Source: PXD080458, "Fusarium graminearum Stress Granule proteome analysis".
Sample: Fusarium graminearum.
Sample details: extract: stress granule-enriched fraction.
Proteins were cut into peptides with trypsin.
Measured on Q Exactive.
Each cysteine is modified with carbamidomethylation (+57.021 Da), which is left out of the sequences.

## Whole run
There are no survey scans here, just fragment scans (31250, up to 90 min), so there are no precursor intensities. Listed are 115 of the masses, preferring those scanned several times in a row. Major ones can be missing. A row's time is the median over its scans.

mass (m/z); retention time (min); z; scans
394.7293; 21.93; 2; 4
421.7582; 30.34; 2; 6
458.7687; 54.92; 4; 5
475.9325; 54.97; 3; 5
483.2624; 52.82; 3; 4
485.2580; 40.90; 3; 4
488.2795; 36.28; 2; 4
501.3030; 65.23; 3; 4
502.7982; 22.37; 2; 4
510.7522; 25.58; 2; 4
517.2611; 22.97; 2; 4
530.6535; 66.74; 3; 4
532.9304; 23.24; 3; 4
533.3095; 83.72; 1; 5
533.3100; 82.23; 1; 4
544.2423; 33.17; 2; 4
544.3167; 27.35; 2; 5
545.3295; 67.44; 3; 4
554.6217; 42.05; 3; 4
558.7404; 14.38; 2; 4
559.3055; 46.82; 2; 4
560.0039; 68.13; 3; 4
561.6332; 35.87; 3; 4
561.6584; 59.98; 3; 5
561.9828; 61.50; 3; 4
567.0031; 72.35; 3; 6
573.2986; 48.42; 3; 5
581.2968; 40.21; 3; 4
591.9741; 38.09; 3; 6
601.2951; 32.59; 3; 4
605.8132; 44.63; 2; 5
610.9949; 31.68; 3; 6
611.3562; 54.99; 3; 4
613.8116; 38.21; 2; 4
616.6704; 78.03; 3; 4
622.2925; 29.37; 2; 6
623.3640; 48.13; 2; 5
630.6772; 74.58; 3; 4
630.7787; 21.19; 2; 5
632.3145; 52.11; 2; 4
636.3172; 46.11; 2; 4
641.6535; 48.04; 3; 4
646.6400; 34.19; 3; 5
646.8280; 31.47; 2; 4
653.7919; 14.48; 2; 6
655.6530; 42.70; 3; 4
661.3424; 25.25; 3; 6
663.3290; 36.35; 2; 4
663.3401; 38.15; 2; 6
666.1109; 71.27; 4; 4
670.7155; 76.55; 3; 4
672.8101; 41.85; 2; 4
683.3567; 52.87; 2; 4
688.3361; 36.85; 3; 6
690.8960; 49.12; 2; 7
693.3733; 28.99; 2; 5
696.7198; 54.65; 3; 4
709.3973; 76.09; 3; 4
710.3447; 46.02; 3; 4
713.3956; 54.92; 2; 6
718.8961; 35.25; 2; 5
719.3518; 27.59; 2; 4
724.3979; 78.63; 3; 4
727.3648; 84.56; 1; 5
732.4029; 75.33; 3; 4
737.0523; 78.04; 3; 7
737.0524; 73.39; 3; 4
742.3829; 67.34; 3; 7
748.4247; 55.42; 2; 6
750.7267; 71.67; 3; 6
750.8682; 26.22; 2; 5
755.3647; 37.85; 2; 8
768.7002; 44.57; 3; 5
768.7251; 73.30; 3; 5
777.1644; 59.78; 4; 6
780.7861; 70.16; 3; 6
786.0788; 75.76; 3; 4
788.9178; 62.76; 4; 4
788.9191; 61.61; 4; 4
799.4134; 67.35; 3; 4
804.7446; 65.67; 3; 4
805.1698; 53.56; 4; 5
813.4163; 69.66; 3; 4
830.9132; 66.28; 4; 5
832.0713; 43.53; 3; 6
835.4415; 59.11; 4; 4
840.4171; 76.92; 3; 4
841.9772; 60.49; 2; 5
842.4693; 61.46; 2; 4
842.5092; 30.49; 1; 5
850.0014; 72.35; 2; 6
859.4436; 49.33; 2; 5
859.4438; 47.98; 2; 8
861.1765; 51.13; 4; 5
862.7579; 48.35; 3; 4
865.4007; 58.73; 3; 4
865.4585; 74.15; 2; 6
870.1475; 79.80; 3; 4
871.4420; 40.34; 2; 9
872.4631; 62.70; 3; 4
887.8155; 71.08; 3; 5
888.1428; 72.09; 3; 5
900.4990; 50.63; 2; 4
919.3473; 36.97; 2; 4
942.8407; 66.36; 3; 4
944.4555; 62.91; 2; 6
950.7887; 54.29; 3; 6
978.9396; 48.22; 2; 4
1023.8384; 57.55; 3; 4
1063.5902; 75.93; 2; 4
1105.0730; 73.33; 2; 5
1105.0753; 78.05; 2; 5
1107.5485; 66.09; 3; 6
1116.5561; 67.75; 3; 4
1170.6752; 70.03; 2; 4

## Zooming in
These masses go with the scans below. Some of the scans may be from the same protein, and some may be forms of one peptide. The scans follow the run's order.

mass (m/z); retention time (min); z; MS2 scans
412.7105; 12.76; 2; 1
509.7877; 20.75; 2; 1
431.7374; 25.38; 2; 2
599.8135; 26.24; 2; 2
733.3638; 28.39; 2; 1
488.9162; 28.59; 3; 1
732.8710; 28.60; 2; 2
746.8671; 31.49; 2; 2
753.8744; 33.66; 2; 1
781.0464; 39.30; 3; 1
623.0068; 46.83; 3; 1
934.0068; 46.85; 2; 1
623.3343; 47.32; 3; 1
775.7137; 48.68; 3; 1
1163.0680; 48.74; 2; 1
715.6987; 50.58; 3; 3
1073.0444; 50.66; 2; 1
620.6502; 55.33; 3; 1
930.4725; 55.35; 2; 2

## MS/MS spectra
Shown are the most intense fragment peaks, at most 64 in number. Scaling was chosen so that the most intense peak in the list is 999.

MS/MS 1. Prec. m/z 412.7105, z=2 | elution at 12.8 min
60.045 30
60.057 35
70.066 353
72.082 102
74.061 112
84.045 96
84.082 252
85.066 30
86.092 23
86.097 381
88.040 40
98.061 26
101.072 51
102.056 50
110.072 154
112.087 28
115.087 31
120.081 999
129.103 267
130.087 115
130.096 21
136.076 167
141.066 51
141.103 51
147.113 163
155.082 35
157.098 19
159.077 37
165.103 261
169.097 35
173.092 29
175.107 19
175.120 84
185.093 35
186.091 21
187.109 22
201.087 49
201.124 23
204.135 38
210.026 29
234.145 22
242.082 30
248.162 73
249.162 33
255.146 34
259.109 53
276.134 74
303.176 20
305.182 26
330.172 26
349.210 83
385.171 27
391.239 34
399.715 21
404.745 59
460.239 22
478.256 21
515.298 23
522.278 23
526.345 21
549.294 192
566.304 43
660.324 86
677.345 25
Matched peaks: {"147.113": "y1 +K", "248.162": "y2 +T", "349.210": "y3 +T", "478.256": "y4 +E", "549.294": "y5 +A", "677.345": "y6 +Q", "276.134": "b2 +FQ", "129.103": "y1-H2O", "130.087": "y1-NH3", "460.239": "y4-H2O", "660.324": "y6-NH3", "330.172": "y6-H2O++", "259.109": "b2-NH3", "74.061": "imm T", "84.045": "imm E-H2O", "84.082": "imm K-NH3", "101.072": "imm Q", "102.056": "imm E", "120.081": "imm F"}
Shortlist:
#1 FQAETTK: 0.99

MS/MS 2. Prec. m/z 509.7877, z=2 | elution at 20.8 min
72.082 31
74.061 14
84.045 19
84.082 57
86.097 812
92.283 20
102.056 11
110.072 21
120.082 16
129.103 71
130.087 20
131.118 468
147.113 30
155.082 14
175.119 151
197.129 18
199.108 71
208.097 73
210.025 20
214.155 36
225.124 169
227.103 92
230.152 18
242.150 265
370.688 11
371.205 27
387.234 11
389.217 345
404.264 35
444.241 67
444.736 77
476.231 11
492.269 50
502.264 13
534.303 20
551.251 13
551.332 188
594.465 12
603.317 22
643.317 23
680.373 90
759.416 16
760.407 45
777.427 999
Matched peaks: {"175.119": "y1 +R", "404.264": "y3 +TK", "551.332": "y4 +F", "680.373": "y5 +E", "777.427": "y6 +P", "389.217": "y6++", "242.150": "b2 +LQ", "387.234": "y3-NH3", "534.303": "y4-NH3", "759.416": "y6-H2O", "760.407": "y6-NH3", "444.241": "y7-H2O++", "444.736": "y7-NH3++", "225.124": "b2-NH3", "214.155": "a2", "199.108": "internal-PE-CO", "227.103": "internal-PE", "230.152": "internal-TK", "603.317": "internal-PEFTK", "74.061": "imm T", "84.045": "imm E-H2O", "84.082": "imm K-NH3", "86.097": "imm L/I", "102.056": "imm E", "120.082": "imm F"}
Shortlist:
#1 LQPEFTKR: 0.99

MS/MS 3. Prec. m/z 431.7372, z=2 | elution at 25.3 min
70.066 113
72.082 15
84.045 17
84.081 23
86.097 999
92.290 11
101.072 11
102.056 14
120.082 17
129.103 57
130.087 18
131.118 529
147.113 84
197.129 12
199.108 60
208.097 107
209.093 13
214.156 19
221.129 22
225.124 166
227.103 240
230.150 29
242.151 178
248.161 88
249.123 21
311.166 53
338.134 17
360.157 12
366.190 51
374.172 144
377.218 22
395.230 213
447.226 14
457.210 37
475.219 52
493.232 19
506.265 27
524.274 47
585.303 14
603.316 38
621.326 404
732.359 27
Relative to scan 2, the neutral mass is about 156.10 Da lighter. Recurring here: that scan's b2. Moved by the same mass, divided by the ion's charge: that scan's y3 to 248.161 (y2 here), y4 to 395.230 (y3 here), y5 to 524.274 (y4 here), y6 to 621.326 (y5 here), y6++ to 311.166 (y5++ here).
Matched peaks: {"147.113": "y1 +K", "248.161": "y2 +T", "395.230": "y3 +F", "524.274": "y4 +E", "621.326": "y5 +P", "311.166": "y5++", "242.151": "b2 +LQ", "129.103": "y1-H2O", "130.087": "y1-NH3", "230.150": "y2-H2O", "377.218": "y3-H2O", "506.265": "y4-H2O", "603.316": "y5-H2O", "732.359": "y6-NH3", "366.190": "y6-H2O++", "225.124": "b2-NH3", "214.156": "a2", "199.108": "internal-PE-CO", "209.093": "internal-PE-H2O", "221.129": "internal-FT-CO", "227.103": "internal-PE", "249.123": "internal-FT", "374.172": "internal-PEF", "475.219": "internal-PEFT", "70.066": "imm P", "84.045": "imm E-H2O", "84.081": "imm K-NH3", "86.097": "imm L/I", "101.072": "imm Q", "102.056": "imm E", "120.082": "imm F"}
Shortlist:
#1 LQPEFTK: 0.99

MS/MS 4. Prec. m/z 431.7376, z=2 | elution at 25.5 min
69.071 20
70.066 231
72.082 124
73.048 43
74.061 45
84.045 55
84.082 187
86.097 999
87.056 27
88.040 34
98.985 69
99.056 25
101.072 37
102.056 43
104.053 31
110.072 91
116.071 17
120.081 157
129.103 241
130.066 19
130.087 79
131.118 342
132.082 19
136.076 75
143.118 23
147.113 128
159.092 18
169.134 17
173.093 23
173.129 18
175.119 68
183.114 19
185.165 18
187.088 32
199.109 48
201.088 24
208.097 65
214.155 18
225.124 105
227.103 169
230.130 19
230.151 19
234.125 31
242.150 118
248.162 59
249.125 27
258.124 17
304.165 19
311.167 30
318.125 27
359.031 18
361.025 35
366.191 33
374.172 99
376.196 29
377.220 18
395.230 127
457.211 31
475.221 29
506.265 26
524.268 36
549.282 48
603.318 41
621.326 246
Same precursor as scan 3 and at about the same time. The peaks in common include scan 3's b2, y1, y2, y3, y4, y5 and y5++.
Matched peaks: {"147.113": "y1 +K", "248.162": "y2 +T", "395.230": "y3 +F", "524.268": "y4 +E", "621.326": "y5 +P", "311.167": "y5++", "242.150": "b2 +LQ", "129.103": "y1-H2O", "130.087": "y1-NH3", "230.151": "y2-H2O", "377.220": "y3-H2O", "506.265": "y4-H2O", "603.318": "y5-H2O", "366.191": "y6-H2O++", "225.124": "b2-NH3", "214.155": "a2", "199.109": "internal-PE-CO", "227.103": "internal-PE", "249.125": "internal-FT", "374.172": "internal-PEF", "475.221": "internal-PEFT", "70.066": "imm P", "74.061": "imm T", "84.045": "imm E-H2O", "84.082": "imm K-NH3", "86.097": "imm L/I", "101.072": "imm Q", "102.056": "imm E", "120.081": "imm F"}
Shortlist:
#1 LQPEFTK: 0.98

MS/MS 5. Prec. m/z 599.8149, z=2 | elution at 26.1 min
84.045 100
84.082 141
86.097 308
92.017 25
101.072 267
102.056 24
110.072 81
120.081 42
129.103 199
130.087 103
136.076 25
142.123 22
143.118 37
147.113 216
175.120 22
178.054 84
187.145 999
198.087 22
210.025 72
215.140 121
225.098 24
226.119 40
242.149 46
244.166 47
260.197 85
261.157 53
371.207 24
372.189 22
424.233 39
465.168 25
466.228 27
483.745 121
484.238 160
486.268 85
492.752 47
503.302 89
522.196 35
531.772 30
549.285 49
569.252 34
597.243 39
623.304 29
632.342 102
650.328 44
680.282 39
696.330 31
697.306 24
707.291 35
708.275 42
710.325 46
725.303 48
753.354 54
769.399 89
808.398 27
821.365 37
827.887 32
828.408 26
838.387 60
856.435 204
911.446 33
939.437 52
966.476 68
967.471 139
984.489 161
Matched peaks: {"147.113": "y1 +K", "260.197": "y2 +I", "503.302": "y4 +GW", "632.342": "y5 +E", "769.399": "y6 +H", "856.435": "y7 +S", "984.489": "y8 +Q", "492.752": "y8++", "549.285": "y9++ +I", "215.140": "b2 +TI", "696.330": "b6", "753.354": "b7 +G", "939.437": "b8 +W", "129.103": "y1-H2O", "130.087": "y1-NH3", "486.268": "y4-NH3", "966.476": "y8-H2O", "967.471": "y8-NH3", "483.745": "y8-H2O++", "484.238": "y8-NH3++", "187.145": "a2", "911.446": "a8", "225.098": "internal-SH", "242.149": "internal-IQ", "84.045": "imm E-H2O", "84.082": "imm K-NH3", "86.097": "imm L/I", "101.072": "imm Q", "102.056": "imm E", "110.072": "imm H"}
Shortlist:
#1 TIQSHEGWIK: 0.99

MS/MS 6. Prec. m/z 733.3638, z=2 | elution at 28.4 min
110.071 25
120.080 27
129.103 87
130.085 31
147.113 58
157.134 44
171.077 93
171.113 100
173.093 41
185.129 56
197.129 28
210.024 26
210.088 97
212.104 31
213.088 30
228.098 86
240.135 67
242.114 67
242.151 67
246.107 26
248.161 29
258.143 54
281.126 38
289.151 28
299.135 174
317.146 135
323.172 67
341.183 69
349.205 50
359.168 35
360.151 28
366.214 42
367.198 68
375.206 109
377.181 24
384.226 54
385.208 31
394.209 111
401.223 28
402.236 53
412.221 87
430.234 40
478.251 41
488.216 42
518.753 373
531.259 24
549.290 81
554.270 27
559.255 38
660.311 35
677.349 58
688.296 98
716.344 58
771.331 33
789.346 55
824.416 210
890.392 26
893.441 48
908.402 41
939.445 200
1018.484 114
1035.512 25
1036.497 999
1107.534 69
Against scan 1, this peptide measures about 641.31 Da heavier. Shared peaks include scan 1's y1, y2, y3, y4, y5 and y6.
Matched peaks: {"147.113": "y1 +K", "248.161": "y2 +T", "349.205": "y3 +T", "478.251": "y4 +E", "549.290": "y5 +A", "677.349": "y6 +Q", "824.416": "y7 +F", "939.445": "y8 +N(+0.98)", "1036.497": "y9 +P", "518.753": "y9++", "1107.534": "y10 +A", "554.270": "y10++", "171.113": "b2 +LG", "258.143": "b3 +S", "430.234": "b5 +TA", "129.103": "y1-H2O", "130.085": "y1-NH3", "1018.484": "y9-H2O", "240.135": "b3-H2O", "341.183": "b4-H2O", "412.221": "b5-H2O", "402.236": "a5", "173.093": "internal-TA", "213.088": "internal-PN(+0.98)", "228.098": "internal-GST-H2O", "246.107": "internal-GST", "317.146": "internal-GSTA", "488.216": "internal-PN(+0.98)FQ", "559.255": "internal-PN(+0.98)FQA", "688.296": "internal-PN(+0.98)FQAE", "120.080": "imm F"}
Shortlist:
#1 LGSTAPN(+0.98)FQAETTK: 0.99

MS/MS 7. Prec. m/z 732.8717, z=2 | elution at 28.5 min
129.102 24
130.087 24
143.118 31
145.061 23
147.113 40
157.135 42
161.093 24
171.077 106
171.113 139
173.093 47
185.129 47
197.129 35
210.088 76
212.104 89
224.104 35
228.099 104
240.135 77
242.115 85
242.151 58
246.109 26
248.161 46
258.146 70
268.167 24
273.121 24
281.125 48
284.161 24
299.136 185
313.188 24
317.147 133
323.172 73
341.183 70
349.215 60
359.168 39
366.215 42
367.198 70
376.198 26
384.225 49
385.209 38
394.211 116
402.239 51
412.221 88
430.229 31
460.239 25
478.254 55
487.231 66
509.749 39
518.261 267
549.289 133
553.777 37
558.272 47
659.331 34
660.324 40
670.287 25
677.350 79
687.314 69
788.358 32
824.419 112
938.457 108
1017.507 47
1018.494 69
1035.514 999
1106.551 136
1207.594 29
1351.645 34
Against scan 6, this peptide measures about 0.98 Da lighter. The peaks in common include that scan's b3, b5, y1, y2, y4, y5, y6 and y7. Shifted by that mass, divided by the ion's charge: that scan's y8 to 938.457, y9 to 1035.514, y9++ to 518.261, y10 to 1106.551, y10++ to 553.777.
Matched peaks: {"147.113": "y1 +K", "248.161": "y2 +T", "478.254": "y4 +ET", "549.289": "y5 +A", "677.350": "y6 +Q", "824.419": "y7 +F", "938.457": "y8 +N", "1035.514": "y9 +P", "518.261": "y9++", "1106.551": "y10 +A", "553.777": "y10++", "1207.594": "y11 +T", "1351.645": "y13 +GS", "171.113": "b2 +LG", "258.146": "b3 +S", "430.229": "b5 +TA", "129.102": "y1-H2O", "130.087": "y1-NH3", "460.239": "y4-H2O", "659.331": "y6-H2O", "660.324": "y6-NH3", "1017.507": "y9-H2O", "1018.494": "y9-NH3", "509.749": "y9-NH3++", "240.135": "b3-H2O", "341.183": "b4-H2O", "412.221": "b5-H2O", "143.118": "a2", "402.239": "a5", "145.061": "internal-GS", "173.093": "internal-TA", "212.104": "internal-PN", "228.099": "internal-GST-H2O", "246.109": "internal-GST", "317.147": "internal-GSTA", "487.231": "internal-PNFQ", "558.272": "internal-PNFQA", "687.314": "internal-PNFQAE"}
Shortlist:
#1 LGSTAPNFQAETTK: 0.99

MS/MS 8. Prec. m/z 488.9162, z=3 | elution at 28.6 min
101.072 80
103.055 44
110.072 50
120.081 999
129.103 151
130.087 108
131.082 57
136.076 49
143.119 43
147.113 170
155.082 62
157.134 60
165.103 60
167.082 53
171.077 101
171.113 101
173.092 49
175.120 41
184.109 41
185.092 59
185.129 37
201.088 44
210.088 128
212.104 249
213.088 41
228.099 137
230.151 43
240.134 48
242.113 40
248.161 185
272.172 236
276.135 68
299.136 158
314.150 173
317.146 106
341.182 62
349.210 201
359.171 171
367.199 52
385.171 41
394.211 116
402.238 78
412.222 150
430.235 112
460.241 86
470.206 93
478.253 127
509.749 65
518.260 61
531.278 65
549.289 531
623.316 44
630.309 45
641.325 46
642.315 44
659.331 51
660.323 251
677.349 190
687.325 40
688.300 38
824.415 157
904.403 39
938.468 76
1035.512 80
Same neutral mass as scan 7, at another charge and at about the same time. Recurring here: scan 7's y2, y4, y5, y6, y7, y8, y9 and y9++.
Matched peaks: {"147.113": "y1 +K", "248.161": "y2 +T", "349.210": "y3 +T", "478.253": "y4 +E", "549.289": "y5 +A", "677.349": "y6 +Q", "824.415": "y7 +F", "938.468": "y8 +N", "1035.512": "y9 +P", "518.260": "y9++", "171.113": "b2 +LG", "430.235": "b5 +STA", "641.325": "b7 +PN", "129.103": "y1-H2O", "130.087": "y1-NH3", "460.241": "y4-H2O", "531.278": "y5-H2O", "659.331": "y6-H2O", "660.323": "y6-NH3", "509.749": "y9-NH3++", "240.134": "b3-H2O", "341.182": "b4-H2O", "412.222": "b5-H2O", "623.316": "b7-H2O", "143.119": "a2", "230.151": "a3", "402.238": "a5", "155.082": "internal-TA-H2O", "173.092": "internal-TA", "184.109": "internal-PN-CO", "201.088": "internal-AE", "212.104": "internal-PN", "276.135": "internal-FQ", "317.146": "internal-GSTA", "359.171": "internal-PNF", "101.072": "imm Q", "120.081": "imm F"}
Shortlist:
#1 LGSTAPNFQAETTK: 0.99

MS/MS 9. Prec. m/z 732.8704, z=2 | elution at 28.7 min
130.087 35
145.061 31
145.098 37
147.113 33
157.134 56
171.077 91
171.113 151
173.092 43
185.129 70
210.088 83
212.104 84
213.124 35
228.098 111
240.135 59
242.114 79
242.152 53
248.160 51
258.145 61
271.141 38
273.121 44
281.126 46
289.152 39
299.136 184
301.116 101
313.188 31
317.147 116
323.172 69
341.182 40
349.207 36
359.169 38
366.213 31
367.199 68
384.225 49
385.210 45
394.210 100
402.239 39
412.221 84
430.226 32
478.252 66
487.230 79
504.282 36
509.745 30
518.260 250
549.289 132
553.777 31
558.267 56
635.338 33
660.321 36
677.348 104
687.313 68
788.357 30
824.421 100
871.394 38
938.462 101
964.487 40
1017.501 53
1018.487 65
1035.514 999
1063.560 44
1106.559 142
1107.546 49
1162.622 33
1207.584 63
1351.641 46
Same neutral mass as scan 8, in a different charge state and at about the same time. Shared peaks include scan 8's y3, y4, y5, y6, y7, y8, y9 and y9++.
Matched peaks: {"147.113": "y1 +K", "248.160": "y2 +T", "349.207": "y3 +T", "478.252": "y4 +E", "549.289": "y5 +A", "677.348": "y6 +Q", "824.421": "y7 +F", "938.462": "y8 +N", "1035.514": "y9 +P", "518.260": "y9++", "1106.559": "y10 +A", "553.777": "y10++", "1207.584": "y11 +T", "1351.641": "y13 +GS", "171.113": "b2 +LG", "258.145": "b3 +S", "430.226": "b5 +TA", "130.087": "y1-NH3", "660.321": "y6-NH3", "1017.501": "y9-H2O", "1018.487": "y9-NH3", "509.745": "y9-NH3++", "240.135": "b3-H2O", "341.182": "b4-H2O", "412.221": "b5-H2O", "145.061": "internal-GS", "145.098": "internal-TA-CO", "173.092": "internal-TA", "212.104": "internal-PN", "317.147": "internal-GSTA", "487.230": "internal-PNFQ", "558.267": "internal-PNFQA", "687.313": "internal-PNFQAE"}
Shortlist:
#1 LGSTAPNFQAETTK: 0.99

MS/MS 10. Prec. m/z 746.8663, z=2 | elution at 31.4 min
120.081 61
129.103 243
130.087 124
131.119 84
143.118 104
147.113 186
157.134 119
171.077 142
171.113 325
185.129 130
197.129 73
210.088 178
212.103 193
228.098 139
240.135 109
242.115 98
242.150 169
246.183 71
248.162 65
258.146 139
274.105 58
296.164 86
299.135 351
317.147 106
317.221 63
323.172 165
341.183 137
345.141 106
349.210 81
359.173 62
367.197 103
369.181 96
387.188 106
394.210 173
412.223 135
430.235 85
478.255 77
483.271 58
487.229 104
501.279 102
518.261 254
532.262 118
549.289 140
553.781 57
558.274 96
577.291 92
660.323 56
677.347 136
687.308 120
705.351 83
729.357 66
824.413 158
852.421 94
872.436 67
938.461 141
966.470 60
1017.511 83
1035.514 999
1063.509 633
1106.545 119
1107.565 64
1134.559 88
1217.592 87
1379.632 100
Matched peaks: -
Shortlist: none found

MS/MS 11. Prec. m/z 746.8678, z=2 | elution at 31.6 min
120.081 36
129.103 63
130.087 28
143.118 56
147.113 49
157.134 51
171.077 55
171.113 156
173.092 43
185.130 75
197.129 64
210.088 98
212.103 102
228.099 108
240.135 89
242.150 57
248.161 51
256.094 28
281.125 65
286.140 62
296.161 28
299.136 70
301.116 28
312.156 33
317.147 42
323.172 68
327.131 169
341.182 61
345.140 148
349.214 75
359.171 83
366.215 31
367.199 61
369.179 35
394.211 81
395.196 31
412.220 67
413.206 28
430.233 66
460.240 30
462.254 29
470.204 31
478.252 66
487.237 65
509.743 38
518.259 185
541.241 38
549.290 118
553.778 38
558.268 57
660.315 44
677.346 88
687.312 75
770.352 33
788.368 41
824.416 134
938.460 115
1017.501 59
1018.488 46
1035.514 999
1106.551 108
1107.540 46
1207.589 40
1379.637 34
Relative to scan 7, the neutral mass is about 27.99 Da heavier. Recurring here: that scan's y6, y7, y8, y9, y9++, y10, y10++ and y11. Shifted by that mass: that scan's b3 to 286.140, y13 to 1379.637.
Matched peaks: {"147.113": "y1 +K", "248.161": "y2 +T", "478.252": "y4 +ET", "549.290": "y5 +A", "677.346": "y6 +Q", "824.416": "y7 +F", "938.460": "y8 +N", "1035.514": "y9 +P", "518.259": "y9++", "1106.551": "y10 +A", "553.778": "y10++", "1207.589": "y11 +T", "1379.637": "y13 +GS(+27.99)", "171.113": "b2 +LG", "286.140": "b3 +S(+27.99)", "129.103": "y1-H2O", "130.087": "y1-NH3", "460.240": "y4-H2O", "660.315": "y6-NH3", "1017.501": "y9-H2O", "1018.488": "y9-NH3", "509.743": "y9-NH3++", "369.179": "b4-H2O", "143.118": "a2", "173.092": "internal-TA", "212.103": "internal-PN", "345.140": "internal-GS(+27.99)TA", "359.171": "internal-PNF", "558.268": "internal-PNFQA", "687.312": "internal-PNFQAE", "120.081": "imm F"}
Shortlist:
#1 LGS(+27.99)TAPNFQAETTK: 0.85

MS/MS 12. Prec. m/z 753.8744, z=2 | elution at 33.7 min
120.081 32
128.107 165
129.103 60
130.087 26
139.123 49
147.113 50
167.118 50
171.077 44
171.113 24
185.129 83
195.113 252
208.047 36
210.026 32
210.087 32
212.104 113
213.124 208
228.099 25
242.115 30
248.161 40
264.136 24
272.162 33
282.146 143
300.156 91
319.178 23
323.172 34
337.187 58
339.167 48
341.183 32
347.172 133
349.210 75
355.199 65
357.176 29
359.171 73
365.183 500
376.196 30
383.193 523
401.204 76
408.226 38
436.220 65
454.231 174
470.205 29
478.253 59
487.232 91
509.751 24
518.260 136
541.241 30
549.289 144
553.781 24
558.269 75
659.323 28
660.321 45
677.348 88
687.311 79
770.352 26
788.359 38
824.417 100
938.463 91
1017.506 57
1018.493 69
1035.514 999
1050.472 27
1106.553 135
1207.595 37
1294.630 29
Against scan 7, this peptide measures about 42.01 Da heavier. The peaks in common include that scan's y6, y7, y8, y9, y9++, y10, y10++ and y11. Shifted by that mass: scan 7's b2 to 213.124, b3 to 300.156.
Matched peaks: {"147.113": "y1 +K", "248.161": "y2 +T", "349.210": "y3 +T", "478.253": "y4 +E", "549.289": "y5 +A", "677.348": "y6 +Q", "824.417": "y7 +F", "938.463": "y8 +N", "1035.514": "y9 +P", "518.260": "y9++", "1106.553": "y10 +A", "553.781": "y10++", "1207.595": "y11 +T", "1294.630": "y12 +S", "213.124": "b2 +(+42.01)-LG", "300.156": "b3 +S", "401.204": "b4 +T", "129.103": "y1-H2O", "130.087": "y1-NH3", "660.321": "y6-NH3", "1017.506": "y9-H2O", "1018.493": "y9-NH3", "509.751": "y9-NH3++", "195.113": "b2-H2O", "282.146": "b3-H2O", "383.193": "b4-H2O", "454.231": "b5-H2O", "128.107": "a1", "185.129": "a2", "272.162": "a3", "212.104": "internal-PN", "347.172": "internal-FQA", "357.176": "internal-STAP", "359.171": "internal-PNF", "487.232": "internal-PNFQ", "558.269": "internal-PNFQA", "687.311": "internal-PNFQAE", "120.081": "imm F"}
Shortlist:
#1 (+42.01)-LGSTAPNFQAETTK: 0.85

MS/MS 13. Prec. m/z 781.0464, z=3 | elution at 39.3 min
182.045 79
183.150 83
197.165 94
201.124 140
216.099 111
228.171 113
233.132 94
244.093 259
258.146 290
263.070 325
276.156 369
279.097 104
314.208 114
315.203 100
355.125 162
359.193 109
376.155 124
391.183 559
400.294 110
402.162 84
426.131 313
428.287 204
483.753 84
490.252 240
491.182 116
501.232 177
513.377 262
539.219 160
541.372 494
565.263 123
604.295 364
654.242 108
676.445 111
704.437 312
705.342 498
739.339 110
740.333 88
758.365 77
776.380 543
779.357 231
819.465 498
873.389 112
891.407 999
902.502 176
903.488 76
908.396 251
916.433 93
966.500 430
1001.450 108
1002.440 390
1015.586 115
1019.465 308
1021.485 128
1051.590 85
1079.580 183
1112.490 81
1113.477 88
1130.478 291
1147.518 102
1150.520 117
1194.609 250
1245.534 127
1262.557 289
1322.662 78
Matched peaks: {"276.156": "y2 +EK", "391.183": "y3 +D", "490.252": "y4 +V", "604.295": "y5 +N", "705.342": "y6 +T", "776.380": "y7 +A", "891.407": "y8 +D", "1019.465": "y9 +Q", "1147.518": "y10 +Q", "1262.557": "y11 +D", "228.171": "b2 +KV", "315.203": "b3 +S", "428.287": "b4 +L", "541.372": "b5 +L", "704.437": "b6 +Y", "819.465": "b7 +D", "966.500": "b8 +M(+15.99)", "483.753": "b8++", "1079.580": "b9 +I", "1194.609": "b10 +D", "1322.662": "b11 +Q", "258.146": "y2-H2O", "758.365": "y7-H2O", "873.389": "y8-H2O", "1001.450": "y9-H2O", "1002.440": "y9-NH3", "501.232": "y9-H2O++", "565.263": "y10-H2O++", "1245.534": "y11-NH3", "902.502": "b8-CH4SO", "1015.586": "b9-CH4SO", "400.294": "a4", "513.377": "a5", "676.445": "a6", "1051.590": "a9", "201.124": "internal-SL", "216.099": "internal-TN", "244.093": "internal-DQ", "263.070": "internal-DM(+15.99)", "279.097": "internal-YD", "314.208": "internal-SLL", "376.155": "internal-DM(+15.99)I", "402.162": "internal-DATN", "426.131": "internal-YDM(+15.99)", "491.182": "internal-DM(+15.99)ID", "539.219": "internal-LYDM(+15.99)"}
Shortlist:
#1 KVSLLYDM(+15.99)IDQQDATNVDEK: 0.99

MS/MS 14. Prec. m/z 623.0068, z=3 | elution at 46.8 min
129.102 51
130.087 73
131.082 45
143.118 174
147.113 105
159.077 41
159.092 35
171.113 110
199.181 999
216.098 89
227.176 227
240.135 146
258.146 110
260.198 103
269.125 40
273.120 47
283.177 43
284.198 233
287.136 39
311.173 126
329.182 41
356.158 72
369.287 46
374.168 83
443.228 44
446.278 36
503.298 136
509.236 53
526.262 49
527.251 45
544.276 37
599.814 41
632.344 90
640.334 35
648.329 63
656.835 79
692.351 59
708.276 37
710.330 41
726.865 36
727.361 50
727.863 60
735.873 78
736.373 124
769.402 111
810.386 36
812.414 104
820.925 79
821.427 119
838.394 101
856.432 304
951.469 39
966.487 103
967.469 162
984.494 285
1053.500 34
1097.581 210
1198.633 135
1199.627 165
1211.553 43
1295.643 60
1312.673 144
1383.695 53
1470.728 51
Compared with scan 5, the neutral mass is about 668.38 Da heavier. Recurring here: scan 5's y1, y2, y4, y5, y6, y7 and y8.
Matched peaks: {"147.113": "y1 +K", "260.198": "y2 +I", "446.278": "y3 +W", "503.298": "y4 +G", "632.344": "y5 +E", "769.402": "y6 +H", "856.432": "y7 +S", "984.494": "y8 +Q", "1097.581": "y9 +I", "1198.633": "y10 +T", "599.814": "y10++", "1312.673": "y11 +N", "656.835": "y11++", "1383.695": "y12 +A", "692.351": "y12++", "1470.728": "y13 +S", "735.873": "y13++", "820.925": "y15++ +GL", "227.176": "b2 +LI", "284.198": "b3 +G", "129.102": "y1-H2O", "130.087": "y1-NH3", "966.487": "y8-H2O", "967.469": "y8-NH3", "1295.643": "y11-NH3", "648.329": "y11-NH3++", "726.865": "y13-H2O++", "727.361": "y13-NH3++", "812.414": "y15-NH3++", "199.181": "a2", "131.082": "internal-SA-CO", "143.118": "internal-IG-CO", "159.077": "internal-SA", "171.113": "internal-IG", "216.098": "internal-NT", "240.135": "internal-GLS-H2O", "258.146": "internal-GLS", "269.125": "internal-ANT-H2O", "273.120": "internal-SAN", "287.136": "internal-ANT", "311.173": "internal-NTI-H2O", "329.182": "internal-NTI", "374.168": "internal-SANT", "159.092": "imm W", "727.863": "y13-NH3++ iso1", "736.373": "y13++ iso1", "821.427": "y15++ iso1", "1199.627": "y10 iso1"}
Shortlist:
#1 LIGLSANTIQSHEGWIK: 0.99

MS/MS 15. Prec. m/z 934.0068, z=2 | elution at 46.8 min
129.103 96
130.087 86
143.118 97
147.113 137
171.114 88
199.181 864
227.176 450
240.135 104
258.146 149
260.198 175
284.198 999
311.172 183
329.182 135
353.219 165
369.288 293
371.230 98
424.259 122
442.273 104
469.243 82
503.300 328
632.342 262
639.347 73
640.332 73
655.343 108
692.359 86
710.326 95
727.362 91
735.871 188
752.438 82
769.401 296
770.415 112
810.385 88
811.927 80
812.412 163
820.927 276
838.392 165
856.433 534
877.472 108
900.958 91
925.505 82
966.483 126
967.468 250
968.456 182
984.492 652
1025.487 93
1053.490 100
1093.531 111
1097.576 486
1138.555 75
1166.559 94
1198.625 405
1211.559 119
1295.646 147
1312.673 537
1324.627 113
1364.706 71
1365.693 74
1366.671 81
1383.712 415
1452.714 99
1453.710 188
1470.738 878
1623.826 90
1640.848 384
Same neutral mass as scan 14, in a different charge state and at about the same time. Recurring here: that scan's y9, y10, y11, y12, y12++, y13, y13++ and y15++.
Matched peaks: {"147.113": "y1 +K", "260.198": "y2 +I", "503.300": "y4 +GW", "632.342": "y5 +E", "769.401": "y6 +H", "856.433": "y7 +S", "984.492": "y8 +Q", "1097.576": "y9 +I", "1198.625": "y10 +T", "1312.673": "y11 +N", "1383.712": "y12 +A", "692.359": "y12++", "1470.738": "y13 +S", "735.871": "y13++", "1640.848": "y15 +GL", "820.927": "y15++", "877.472": "y16++ +I", "227.176": "b2 +LI", "284.198": "b3 +G", "129.103": "y1-H2O", "130.087": "y1-NH3", "966.483": "y8-H2O", "967.468": "y8-NH3", "1295.646": "y11-NH3", "1365.693": "y12-H2O", "1366.671": "y12-NH3", "1453.710": "y13-NH3", "727.362": "y13-NH3++", "1623.826": "y15-NH3", "811.927": "y15-H2O++", "812.412": "y15-NH3++", "752.438": "b8-H2O", "199.181": "a2", "925.505": "prec-NH3++", "143.118": "internal-IG-CO", "171.114": "internal-IG", "240.135": "internal-GLS-H2O", "258.146": "internal-GLS", "311.172": "internal-NTI-H2O", "329.182": "internal-NTI", "371.230": "internal-IGLS"}
Shortlist:
#1 LIGLSANTIQSHEGWIK: 0.99

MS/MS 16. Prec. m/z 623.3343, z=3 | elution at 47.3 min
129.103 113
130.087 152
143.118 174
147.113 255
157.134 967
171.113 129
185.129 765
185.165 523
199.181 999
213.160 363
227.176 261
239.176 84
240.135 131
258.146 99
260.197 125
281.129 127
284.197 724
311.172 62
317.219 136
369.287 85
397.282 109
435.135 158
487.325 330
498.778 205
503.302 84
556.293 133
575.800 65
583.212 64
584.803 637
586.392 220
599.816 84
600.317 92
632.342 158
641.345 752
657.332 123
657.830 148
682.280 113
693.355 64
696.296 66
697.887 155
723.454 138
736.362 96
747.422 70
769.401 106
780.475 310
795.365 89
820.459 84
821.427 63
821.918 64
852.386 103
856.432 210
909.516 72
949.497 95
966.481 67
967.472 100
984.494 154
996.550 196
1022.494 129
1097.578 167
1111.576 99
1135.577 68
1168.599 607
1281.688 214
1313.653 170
Compared with scan 15, the neutral mass is about 0.98 Da heavier. Recurring here: that scan's y1, y2, y4, y5, y6, y7, y8 and y9. Shifted by that mass, divided by the ion's charge: that scan's y11 to 1313.653, y13++ to 736.362.
Matched peaks: {"147.113": "y1 +K", "260.197": "y2 +I", "503.302": "y4 +GW", "632.342": "y5 +E", "769.401": "y6 +H", "856.432": "y7 +S", "984.494": "y8 +Q", "1097.578": "y9 +I", "599.816": "y10++ +T", "1313.653": "y11 +N(+0.98)", "657.332": "y11++", "736.362": "y13++ +SA", "227.176": "b2 +LI", "284.197": "b3 +G", "397.282": "b4 +L", "129.103": "y1-H2O", "130.087": "y1-NH3", "966.481": "y8-H2O", "967.472": "y8-NH3", "199.181": "a2", "369.287": "a4", "240.135": "internal-GLS-H2O", "258.146": "internal-GLS", "600.317": "y10++ iso1", "657.830": "y11++ iso1"}
Shortlist:
#1 LIGLSAN(+0.98)TIQSHEGWIK: 0.98

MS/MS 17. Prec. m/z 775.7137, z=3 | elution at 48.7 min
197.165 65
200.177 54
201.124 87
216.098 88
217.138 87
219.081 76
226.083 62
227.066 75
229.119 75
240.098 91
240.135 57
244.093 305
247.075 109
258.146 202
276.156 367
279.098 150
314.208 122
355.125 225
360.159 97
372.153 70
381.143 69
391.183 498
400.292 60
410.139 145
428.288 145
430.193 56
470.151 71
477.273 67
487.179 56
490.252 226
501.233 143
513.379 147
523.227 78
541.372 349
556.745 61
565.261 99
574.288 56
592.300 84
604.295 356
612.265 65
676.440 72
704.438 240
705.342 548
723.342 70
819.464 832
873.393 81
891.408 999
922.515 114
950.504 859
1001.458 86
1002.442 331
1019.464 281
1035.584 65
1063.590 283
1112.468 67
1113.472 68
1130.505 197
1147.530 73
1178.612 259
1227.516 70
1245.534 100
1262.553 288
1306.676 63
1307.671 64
Relative to scan 13, this peptide measures about 16.00 Da lighter. The peaks in common include scan 13's y3, y4, y5, y6, y8, y9, y10 and y11. Moved by the same mass: that scan's b8 to 950.504, b9 to 1063.590, b10 to 1178.612, b11 to 1306.676.
Matched peaks: {"276.156": "y2 +EK", "391.183": "y3 +D", "490.252": "y4 +V", "604.295": "y5 +N", "705.342": "y6 +T", "891.408": "y8 +DA", "1019.464": "y9 +Q", "1147.530": "y10 +Q", "1262.553": "y11 +D", "428.288": "b4", "541.372": "b5 +L", "704.438": "b6 +Y", "819.464": "b7 +D", "950.504": "b8 +M", "1063.590": "b9 +I", "1178.612": "b10 +D", "1306.676": "b11 +Q", "258.146": "y2-H2O", "873.393": "y8-H2O", "1001.458": "y9-H2O", "1002.442": "y9-NH3", "501.233": "y9-H2O++", "1130.505": "y10-NH3", "565.261": "y10-H2O++", "1245.534": "y11-NH3", "200.177": "a2", "400.292": "a4", "513.379": "a5", "676.440": "a6", "922.515": "a8", "201.124": "internal-SL", "216.098": "internal-TN", "219.081": "internal-DM-CO", "229.119": "internal-ID", "244.093": "internal-DQ", "247.075": "internal-DM", "279.098": "internal-YD", "314.208": "internal-SLL", "360.159": "internal-DMI", "372.153": "internal-DQQ", "410.139": "internal-YDM", "430.193": "internal-TNVD", "477.273": "internal-SLLY", "487.179": "internal-DQQD", "523.227": "internal-LYDM", "1307.671": "b11 iso1"}
Shortlist:
#1 KVSLLYDMIDQQDATNVDEK: 0.99

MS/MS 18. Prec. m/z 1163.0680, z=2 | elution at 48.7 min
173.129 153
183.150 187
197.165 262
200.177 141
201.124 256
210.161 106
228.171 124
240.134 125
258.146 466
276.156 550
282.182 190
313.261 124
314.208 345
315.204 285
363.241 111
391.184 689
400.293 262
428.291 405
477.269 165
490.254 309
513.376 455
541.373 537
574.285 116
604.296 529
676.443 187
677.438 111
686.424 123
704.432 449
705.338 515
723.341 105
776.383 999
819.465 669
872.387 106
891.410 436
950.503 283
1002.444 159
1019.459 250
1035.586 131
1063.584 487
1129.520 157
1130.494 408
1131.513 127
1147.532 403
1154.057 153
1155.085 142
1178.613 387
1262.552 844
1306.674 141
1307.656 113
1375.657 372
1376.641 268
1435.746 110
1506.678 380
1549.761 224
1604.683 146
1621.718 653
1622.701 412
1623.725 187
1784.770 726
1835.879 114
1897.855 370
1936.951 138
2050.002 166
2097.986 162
Same neutral mass as scan 17, at another charge and at about the same time. The peaks in common include that scan's y3, y4, y5, y6, y8, y9, y10 and y11.
Matched peaks: {"276.156": "y2 +EK", "391.184": "y3 +D", "490.254": "y4 +V", "604.296": "y5 +N", "705.338": "y6 +T", "776.383": "y7 +A", "891.410": "y8 +D", "1019.459": "y9 +Q", "1147.532": "y10 +Q", "1262.552": "y11 +D", "1506.678": "y13 +MI", "1621.718": "y14 +D", "1784.770": "y15 +Y", "1897.855": "y16 +L", "2097.986": "y18 +SL", "228.171": "b2 +KV", "315.204": "b3 +S", "428.291": "b4 +L", "541.373": "b5 +L", "704.432": "b6 +Y", "819.465": "b7 +D", "950.503": "b8 +M", "1063.584": "b9 +I", "1178.613": "b10 +D", "1306.674": "b11 +Q", "1549.761": "b13 +QD", "1835.879": "b16 +ATN", "2050.002": "b18 +VD", "258.146": "y2-H2O", "1002.444": "y9-NH3", "1129.520": "y10-H2O", "1130.494": "y10-NH3", "1604.683": "y14-NH3", "210.161": "b2-H2O", "686.424": "b6-H2O", "200.177": "a2", "400.293": "a4", "513.376": "a5", "676.443": "a6", "1154.057": "prec-H2O++", "173.129": "internal-SL-CO", "201.124": "internal-SL", "314.208": "internal-SLL"}
Shortlist:
#1 KVSLLYDMIDQQDATNVDEK: 0.99

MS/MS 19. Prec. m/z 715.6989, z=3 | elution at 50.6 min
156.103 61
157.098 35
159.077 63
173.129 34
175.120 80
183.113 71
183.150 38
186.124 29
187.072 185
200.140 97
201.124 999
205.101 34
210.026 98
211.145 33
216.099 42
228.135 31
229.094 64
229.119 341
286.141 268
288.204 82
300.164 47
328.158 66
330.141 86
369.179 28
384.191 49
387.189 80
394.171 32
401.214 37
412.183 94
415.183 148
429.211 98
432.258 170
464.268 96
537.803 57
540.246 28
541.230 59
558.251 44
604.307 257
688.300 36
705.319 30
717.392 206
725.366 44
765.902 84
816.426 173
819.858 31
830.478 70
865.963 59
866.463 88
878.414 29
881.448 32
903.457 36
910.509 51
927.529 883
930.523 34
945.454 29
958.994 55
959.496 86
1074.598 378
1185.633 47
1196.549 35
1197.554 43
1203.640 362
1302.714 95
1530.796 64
Matched peaks: {"175.120": "y1 +R", "432.258": "y3 +KE", "604.307": "y5 +GD", "717.392": "y6 +I", "830.478": "y7 +I", "927.529": "y8 +P", "464.268": "y8++", "1074.598": "y9 +F", "537.803": "y9++", "1203.640": "y10 +E", "1302.714": "y11 +V", "1530.796": "y14 +GGN", "765.902": "y14++", "816.426": "y15++ +T", "865.963": "y16++ +V", "958.994": "y18++ +GE", "229.119": "b2 +DI", "286.141": "b3 +G", "415.183": "b4 +E", "910.509": "y8-NH3", "1185.633": "y10-H2O", "201.124": "a2", "387.189": "a4", "159.077": "internal-TG", "183.150": "internal-PI-CO", "187.072": "internal-GE", "211.145": "internal-PI", "216.099": "internal-TGG", "229.094": "internal-GGN", "330.141": "internal-TGGN", "866.463": "y16++ iso1", "959.496": "y18++ iso1"}
Shortlist:
#1 DIGEVTGGNVEFPIIGDKER: 0.99

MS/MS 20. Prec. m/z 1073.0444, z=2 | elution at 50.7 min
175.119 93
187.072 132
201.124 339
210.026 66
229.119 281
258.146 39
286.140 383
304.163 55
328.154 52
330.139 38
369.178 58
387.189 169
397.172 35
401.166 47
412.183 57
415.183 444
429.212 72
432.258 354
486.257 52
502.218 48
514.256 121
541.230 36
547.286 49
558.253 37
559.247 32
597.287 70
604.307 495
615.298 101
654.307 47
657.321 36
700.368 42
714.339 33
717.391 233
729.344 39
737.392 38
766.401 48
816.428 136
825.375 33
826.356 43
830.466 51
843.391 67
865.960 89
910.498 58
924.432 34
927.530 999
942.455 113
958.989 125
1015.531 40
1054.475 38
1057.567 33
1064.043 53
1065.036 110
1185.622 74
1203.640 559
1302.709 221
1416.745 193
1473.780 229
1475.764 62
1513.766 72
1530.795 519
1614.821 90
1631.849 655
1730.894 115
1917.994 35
Same neutral mass as scan 19, at another charge and at about the same time. Shared peaks include scan 19's y7, y8, y10, y11, y14, y15++, y16++ and y18++.
Matched peaks: {"175.119": "y1 +R", "304.163": "y2 +E", "432.258": "y3 +K", "547.286": "y4 +D", "604.307": "y5 +G", "717.391": "y6 +I", "830.466": "y7 +I", "927.530": "y8 +P", "1203.640": "y10 +EF", "1302.709": "y11 +V", "1416.745": "y12 +N", "1473.780": "y13 +G", "737.392": "y13++", "1530.795": "y14 +G", "1631.849": "y15 +T", "816.428": "y15++", "1730.894": "y16 +V", "865.960": "y16++", "958.989": "y18++ +GE", "1015.531": "y19++ +I", "229.119": "b2 +DI", "286.140": "b3 +G", "415.183": "b4 +E", "514.256": "b5 +V", "615.298": "b6 +T", "729.344": "b8 +GG", "843.391": "b9 +N", "942.455": "b10 +V", "700.368": "y6-NH3", "910.498": "y8-NH3", "1057.567": "y9-NH3", "1185.622": "y10-H2O", "1513.766": "y14-NH3", "1614.821": "y15-NH3", "397.172": "b4-H2O", "597.287": "b6-H2O", "654.307": "b7-H2O", "825.375": "b9-H2O", "826.356": "b9-NH3", "1054.475": "b11-NH3", "201.124": "a2", "258.146": "a3", "387.189": "a4", "486.257": "a5", "1064.043": "prec-H2O++", "187.072": "internal-GE", "330.139": "internal-TGGN"}
Shortlist:
#1 DIGEVTGGNVEFPIIGDKER: 0.99

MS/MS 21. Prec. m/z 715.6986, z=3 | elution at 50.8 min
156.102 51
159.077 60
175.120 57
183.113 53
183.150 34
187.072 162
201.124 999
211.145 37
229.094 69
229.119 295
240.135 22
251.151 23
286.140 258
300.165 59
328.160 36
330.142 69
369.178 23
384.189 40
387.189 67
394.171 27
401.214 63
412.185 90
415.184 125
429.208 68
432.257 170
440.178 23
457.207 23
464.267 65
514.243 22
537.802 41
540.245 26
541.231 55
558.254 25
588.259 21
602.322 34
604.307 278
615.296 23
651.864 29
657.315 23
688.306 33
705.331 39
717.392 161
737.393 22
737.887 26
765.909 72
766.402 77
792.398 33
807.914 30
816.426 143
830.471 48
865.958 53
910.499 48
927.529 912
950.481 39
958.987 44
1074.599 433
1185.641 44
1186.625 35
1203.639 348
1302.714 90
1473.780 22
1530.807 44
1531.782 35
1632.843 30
The same neutral mass as scan 20, at another charge and at about the same time. Recurring here: that scan's y10, y11, y13, y13++, y14, y15++, y16++ and y18++.
Matched peaks: {"175.120": "y1 +R", "432.257": "y3 +KE", "604.307": "y5 +GD", "717.392": "y6 +I", "830.471": "y7 +I", "927.529": "y8 +P", "464.267": "y8++", "1074.599": "y9 +F", "537.802": "y9++", "1203.639": "y10 +E", "602.322": "y10++", "1302.714": "y11 +V", "651.864": "y11++", "1473.780": "y13 +GN", "737.393": "y13++", "1530.807": "y14 +G", "765.909": "y14++", "816.426": "y15++ +T", "865.958": "y16++ +V", "958.987": "y18++ +GE", "229.119": "b2 +DI", "286.140": "b3 +G", "415.184": "b4 +E", "615.296": "b6 +VT", "910.499": "y8-NH3", "1185.641": "y10-H2O", "1186.625": "y10-NH3", "807.914": "y15-NH3++", "950.481": "y18-NH3++", "201.124": "a2", "387.189": "a4", "159.077": "internal-TG", "183.150": "internal-PI-CO", "187.072": "internal-GE", "211.145": "internal-PI", "229.094": "internal-GGN", "328.160": "internal-GGNV", "330.142": "internal-TGGN"}
Shortlist:
#1 DIGEVTGGNVEFPIIGDKER: 0.99

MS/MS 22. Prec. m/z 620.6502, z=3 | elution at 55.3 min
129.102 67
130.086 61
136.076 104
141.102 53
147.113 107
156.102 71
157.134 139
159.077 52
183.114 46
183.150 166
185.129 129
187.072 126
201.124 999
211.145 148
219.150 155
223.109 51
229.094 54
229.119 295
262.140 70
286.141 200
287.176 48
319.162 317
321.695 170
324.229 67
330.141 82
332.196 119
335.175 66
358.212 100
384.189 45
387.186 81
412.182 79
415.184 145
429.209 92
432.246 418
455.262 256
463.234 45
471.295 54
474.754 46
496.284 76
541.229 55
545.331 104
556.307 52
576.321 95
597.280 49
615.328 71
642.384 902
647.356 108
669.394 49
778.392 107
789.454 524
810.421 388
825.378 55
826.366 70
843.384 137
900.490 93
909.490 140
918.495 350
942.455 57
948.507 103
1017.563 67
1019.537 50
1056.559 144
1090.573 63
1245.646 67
Relative to scan 21, the neutral mass is about 285.15 Da lighter. Recurring here: that scan's b2, b3 and b4. Moved by the same mass: that scan's y3 to 147.113 (y1 here), y5 to 319.162 (y3 here), y6 to 432.246 (y4 here), y7 to 545.331 (y5 here), y8 to 642.384 (y6 here).
Matched peaks: {"147.113": "y1 +K", "262.140": "y2 +D", "319.162": "y3 +G", "432.246": "y4 +I", "545.331": "y5 +I", "642.384": "y6 +P", "321.695": "y6++", "789.454": "y7 +F", "918.495": "y8 +E", "1017.563": "y9 +V", "1245.646": "y12 +GGN", "229.119": "b2 +DI", "286.141": "b3 +G", "415.184": "b4 +E", "843.384": "b9", "942.455": "b10 +V", "129.102": "y1-H2O", "130.086": "y1-NH3", "900.490": "y8-H2O", "825.378": "b9-H2O", "826.366": "b9-NH3", "201.124": "a2", "387.186": "a4", "159.077": "internal-TG", "183.150": "internal-PI-CO", "187.072": "internal-GE", "211.145": "internal-PI", "229.094": "internal-GGN", "324.229": "internal-PII", "330.141": "internal-TGGN", "471.295": "internal-FPII"}
Shortlist:
#1 DIGEVTGGNVEFPIIGDK: 0.99
Further peaks fit a co-eluting peptide: RLDMVYLGAAVLTPPGGK [z=3] - y4 358.212, y5 455.262, y6 556.307, b5 615.328, y7 669.394, b6 778.392, b9 1019.537, b10 1090.573

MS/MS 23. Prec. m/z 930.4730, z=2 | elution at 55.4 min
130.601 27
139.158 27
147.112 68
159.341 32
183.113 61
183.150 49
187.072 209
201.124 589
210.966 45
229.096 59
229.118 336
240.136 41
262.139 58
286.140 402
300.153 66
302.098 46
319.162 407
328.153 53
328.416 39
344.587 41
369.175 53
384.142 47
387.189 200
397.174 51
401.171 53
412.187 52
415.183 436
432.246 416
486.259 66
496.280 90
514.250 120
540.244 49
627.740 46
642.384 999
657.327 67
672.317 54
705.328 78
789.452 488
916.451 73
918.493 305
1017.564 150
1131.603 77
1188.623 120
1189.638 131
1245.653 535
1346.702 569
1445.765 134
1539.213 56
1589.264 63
The same neutral mass as scan 22, in a different charge state and at about the same time. The peaks in common include that scan's y2, y3, y4, y6, y7, y8, y9 and y12.
Matched peaks: {"147.112": "y1 +K", "262.139": "y2 +D", "319.162": "y3 +G", "432.246": "y4 +I", "642.384": "y6 +PI", "789.452": "y7 +F", "918.493": "y8 +E", "1017.564": "y9 +V", "1131.603": "y10 +N", "1188.623": "y11 +G", "1245.653": "y12 +G", "1346.702": "y13 +T", "1445.765": "y14 +V", "229.118": "b2 +DI", "286.140": "b3 +G", "415.183": "b4 +E", "514.250": "b5 +V", "672.317": "b7 +TG", "397.174": "b4-H2O", "201.124": "a2", "387.189": "a4", "486.259": "a5", "187.072": "internal-GE", "229.096": "internal-GGN", "300.153": "internal-IGE", "496.280": "internal-PIIGD"}
Shortlist:
#1 DIGEVTGGNVEFPIIGDK: 0.99

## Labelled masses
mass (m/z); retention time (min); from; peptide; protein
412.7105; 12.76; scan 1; FQAETTK; Thioredoxin domain-containing protein (A0A4E9EDH4)
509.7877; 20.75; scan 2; LQPEFTKR; Thioredoxin domain-containing protein (A0A4E9EDH4)
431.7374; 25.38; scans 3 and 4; LQPEFTK; Thioredoxin domain-containing protein (A0A4E9EDH4)
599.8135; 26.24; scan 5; TIQSHEGWIK; Thioredoxin domain-containing protein (A0A4E9EDH4)
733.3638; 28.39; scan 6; LGSTAPN(+0.98)FQAETTK; Thioredoxin domain-containing protein (A0A4E9EDH4)
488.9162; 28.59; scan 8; LGSTAPNFQAETTK; Thioredoxin domain-containing protein (A0A4E9EDH4)
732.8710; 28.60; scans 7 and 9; LGSTAPNFQAETTK; Thioredoxin domain-containing protein (A0A4E9EDH4)
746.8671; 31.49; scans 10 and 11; LGS(+27.99)TAPNFQAETTK; Thioredoxin domain-containing protein (A0A4E9EDH4)
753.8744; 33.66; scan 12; (+42.01)-LGSTAPNFQAETTK; Thioredoxin domain-containing protein (A0A4E9EDH4)
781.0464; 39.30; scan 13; KVSLLYDM(+15.99)IDQQDATNVDEK; Thioredoxin domain-containing protein (A0A4E9EDH4)
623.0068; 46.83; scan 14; LIGLSANTIQSHEGWIK; Thioredoxin domain-containing protein (A0A4E9EDH4)
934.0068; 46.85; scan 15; LIGLSANTIQSHEGWIK; Thioredoxin domain-containing protein (A0A4E9EDH4)
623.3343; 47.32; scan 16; LIGLSAN(+0.98)TIQSHEGWIK; Thioredoxin domain-containing protein (A0A4E9EDH4)
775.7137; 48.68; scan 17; KVSLLYDMIDQQDATNVDEK; Thioredoxin domain-containing protein (A0A4E9EDH4)
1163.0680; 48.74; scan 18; KVSLLYDMIDQQDATNVDEK; Thioredoxin domain-containing protein (A0A4E9EDH4)
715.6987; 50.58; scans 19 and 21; DIGEVTGGNVEFPIIGDKER; Thioredoxin domain-containing protein (A0A4E9EDH4)
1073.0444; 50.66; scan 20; DIGEVTGGNVEFPIIGDKER; Thioredoxin domain-containing protein (A0A4E9EDH4)
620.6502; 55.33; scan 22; DIGEVTGGNVEFPIIGDK; Thioredoxin domain-containing protein (A0A4E9EDH4)
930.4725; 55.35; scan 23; DIGEVTGGNVEFPIIGDK; Thioredoxin domain-containing protein (A0A4E9EDH4)

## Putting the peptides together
- Scans 1, 2, 3, 4, 5, 6, 7, 8, 9, 11, 12, 13, 14, 15, 16, 17, 18, 19, 20, 21, 22 and 23: 9 peptides of Thioredoxin domain-containing protein (FUG_LOCUS343290, A0A4E9EDH4, Gibberella zeae). These scans cover residues 47-60, 97-104 and 108-164 of its 264 residues.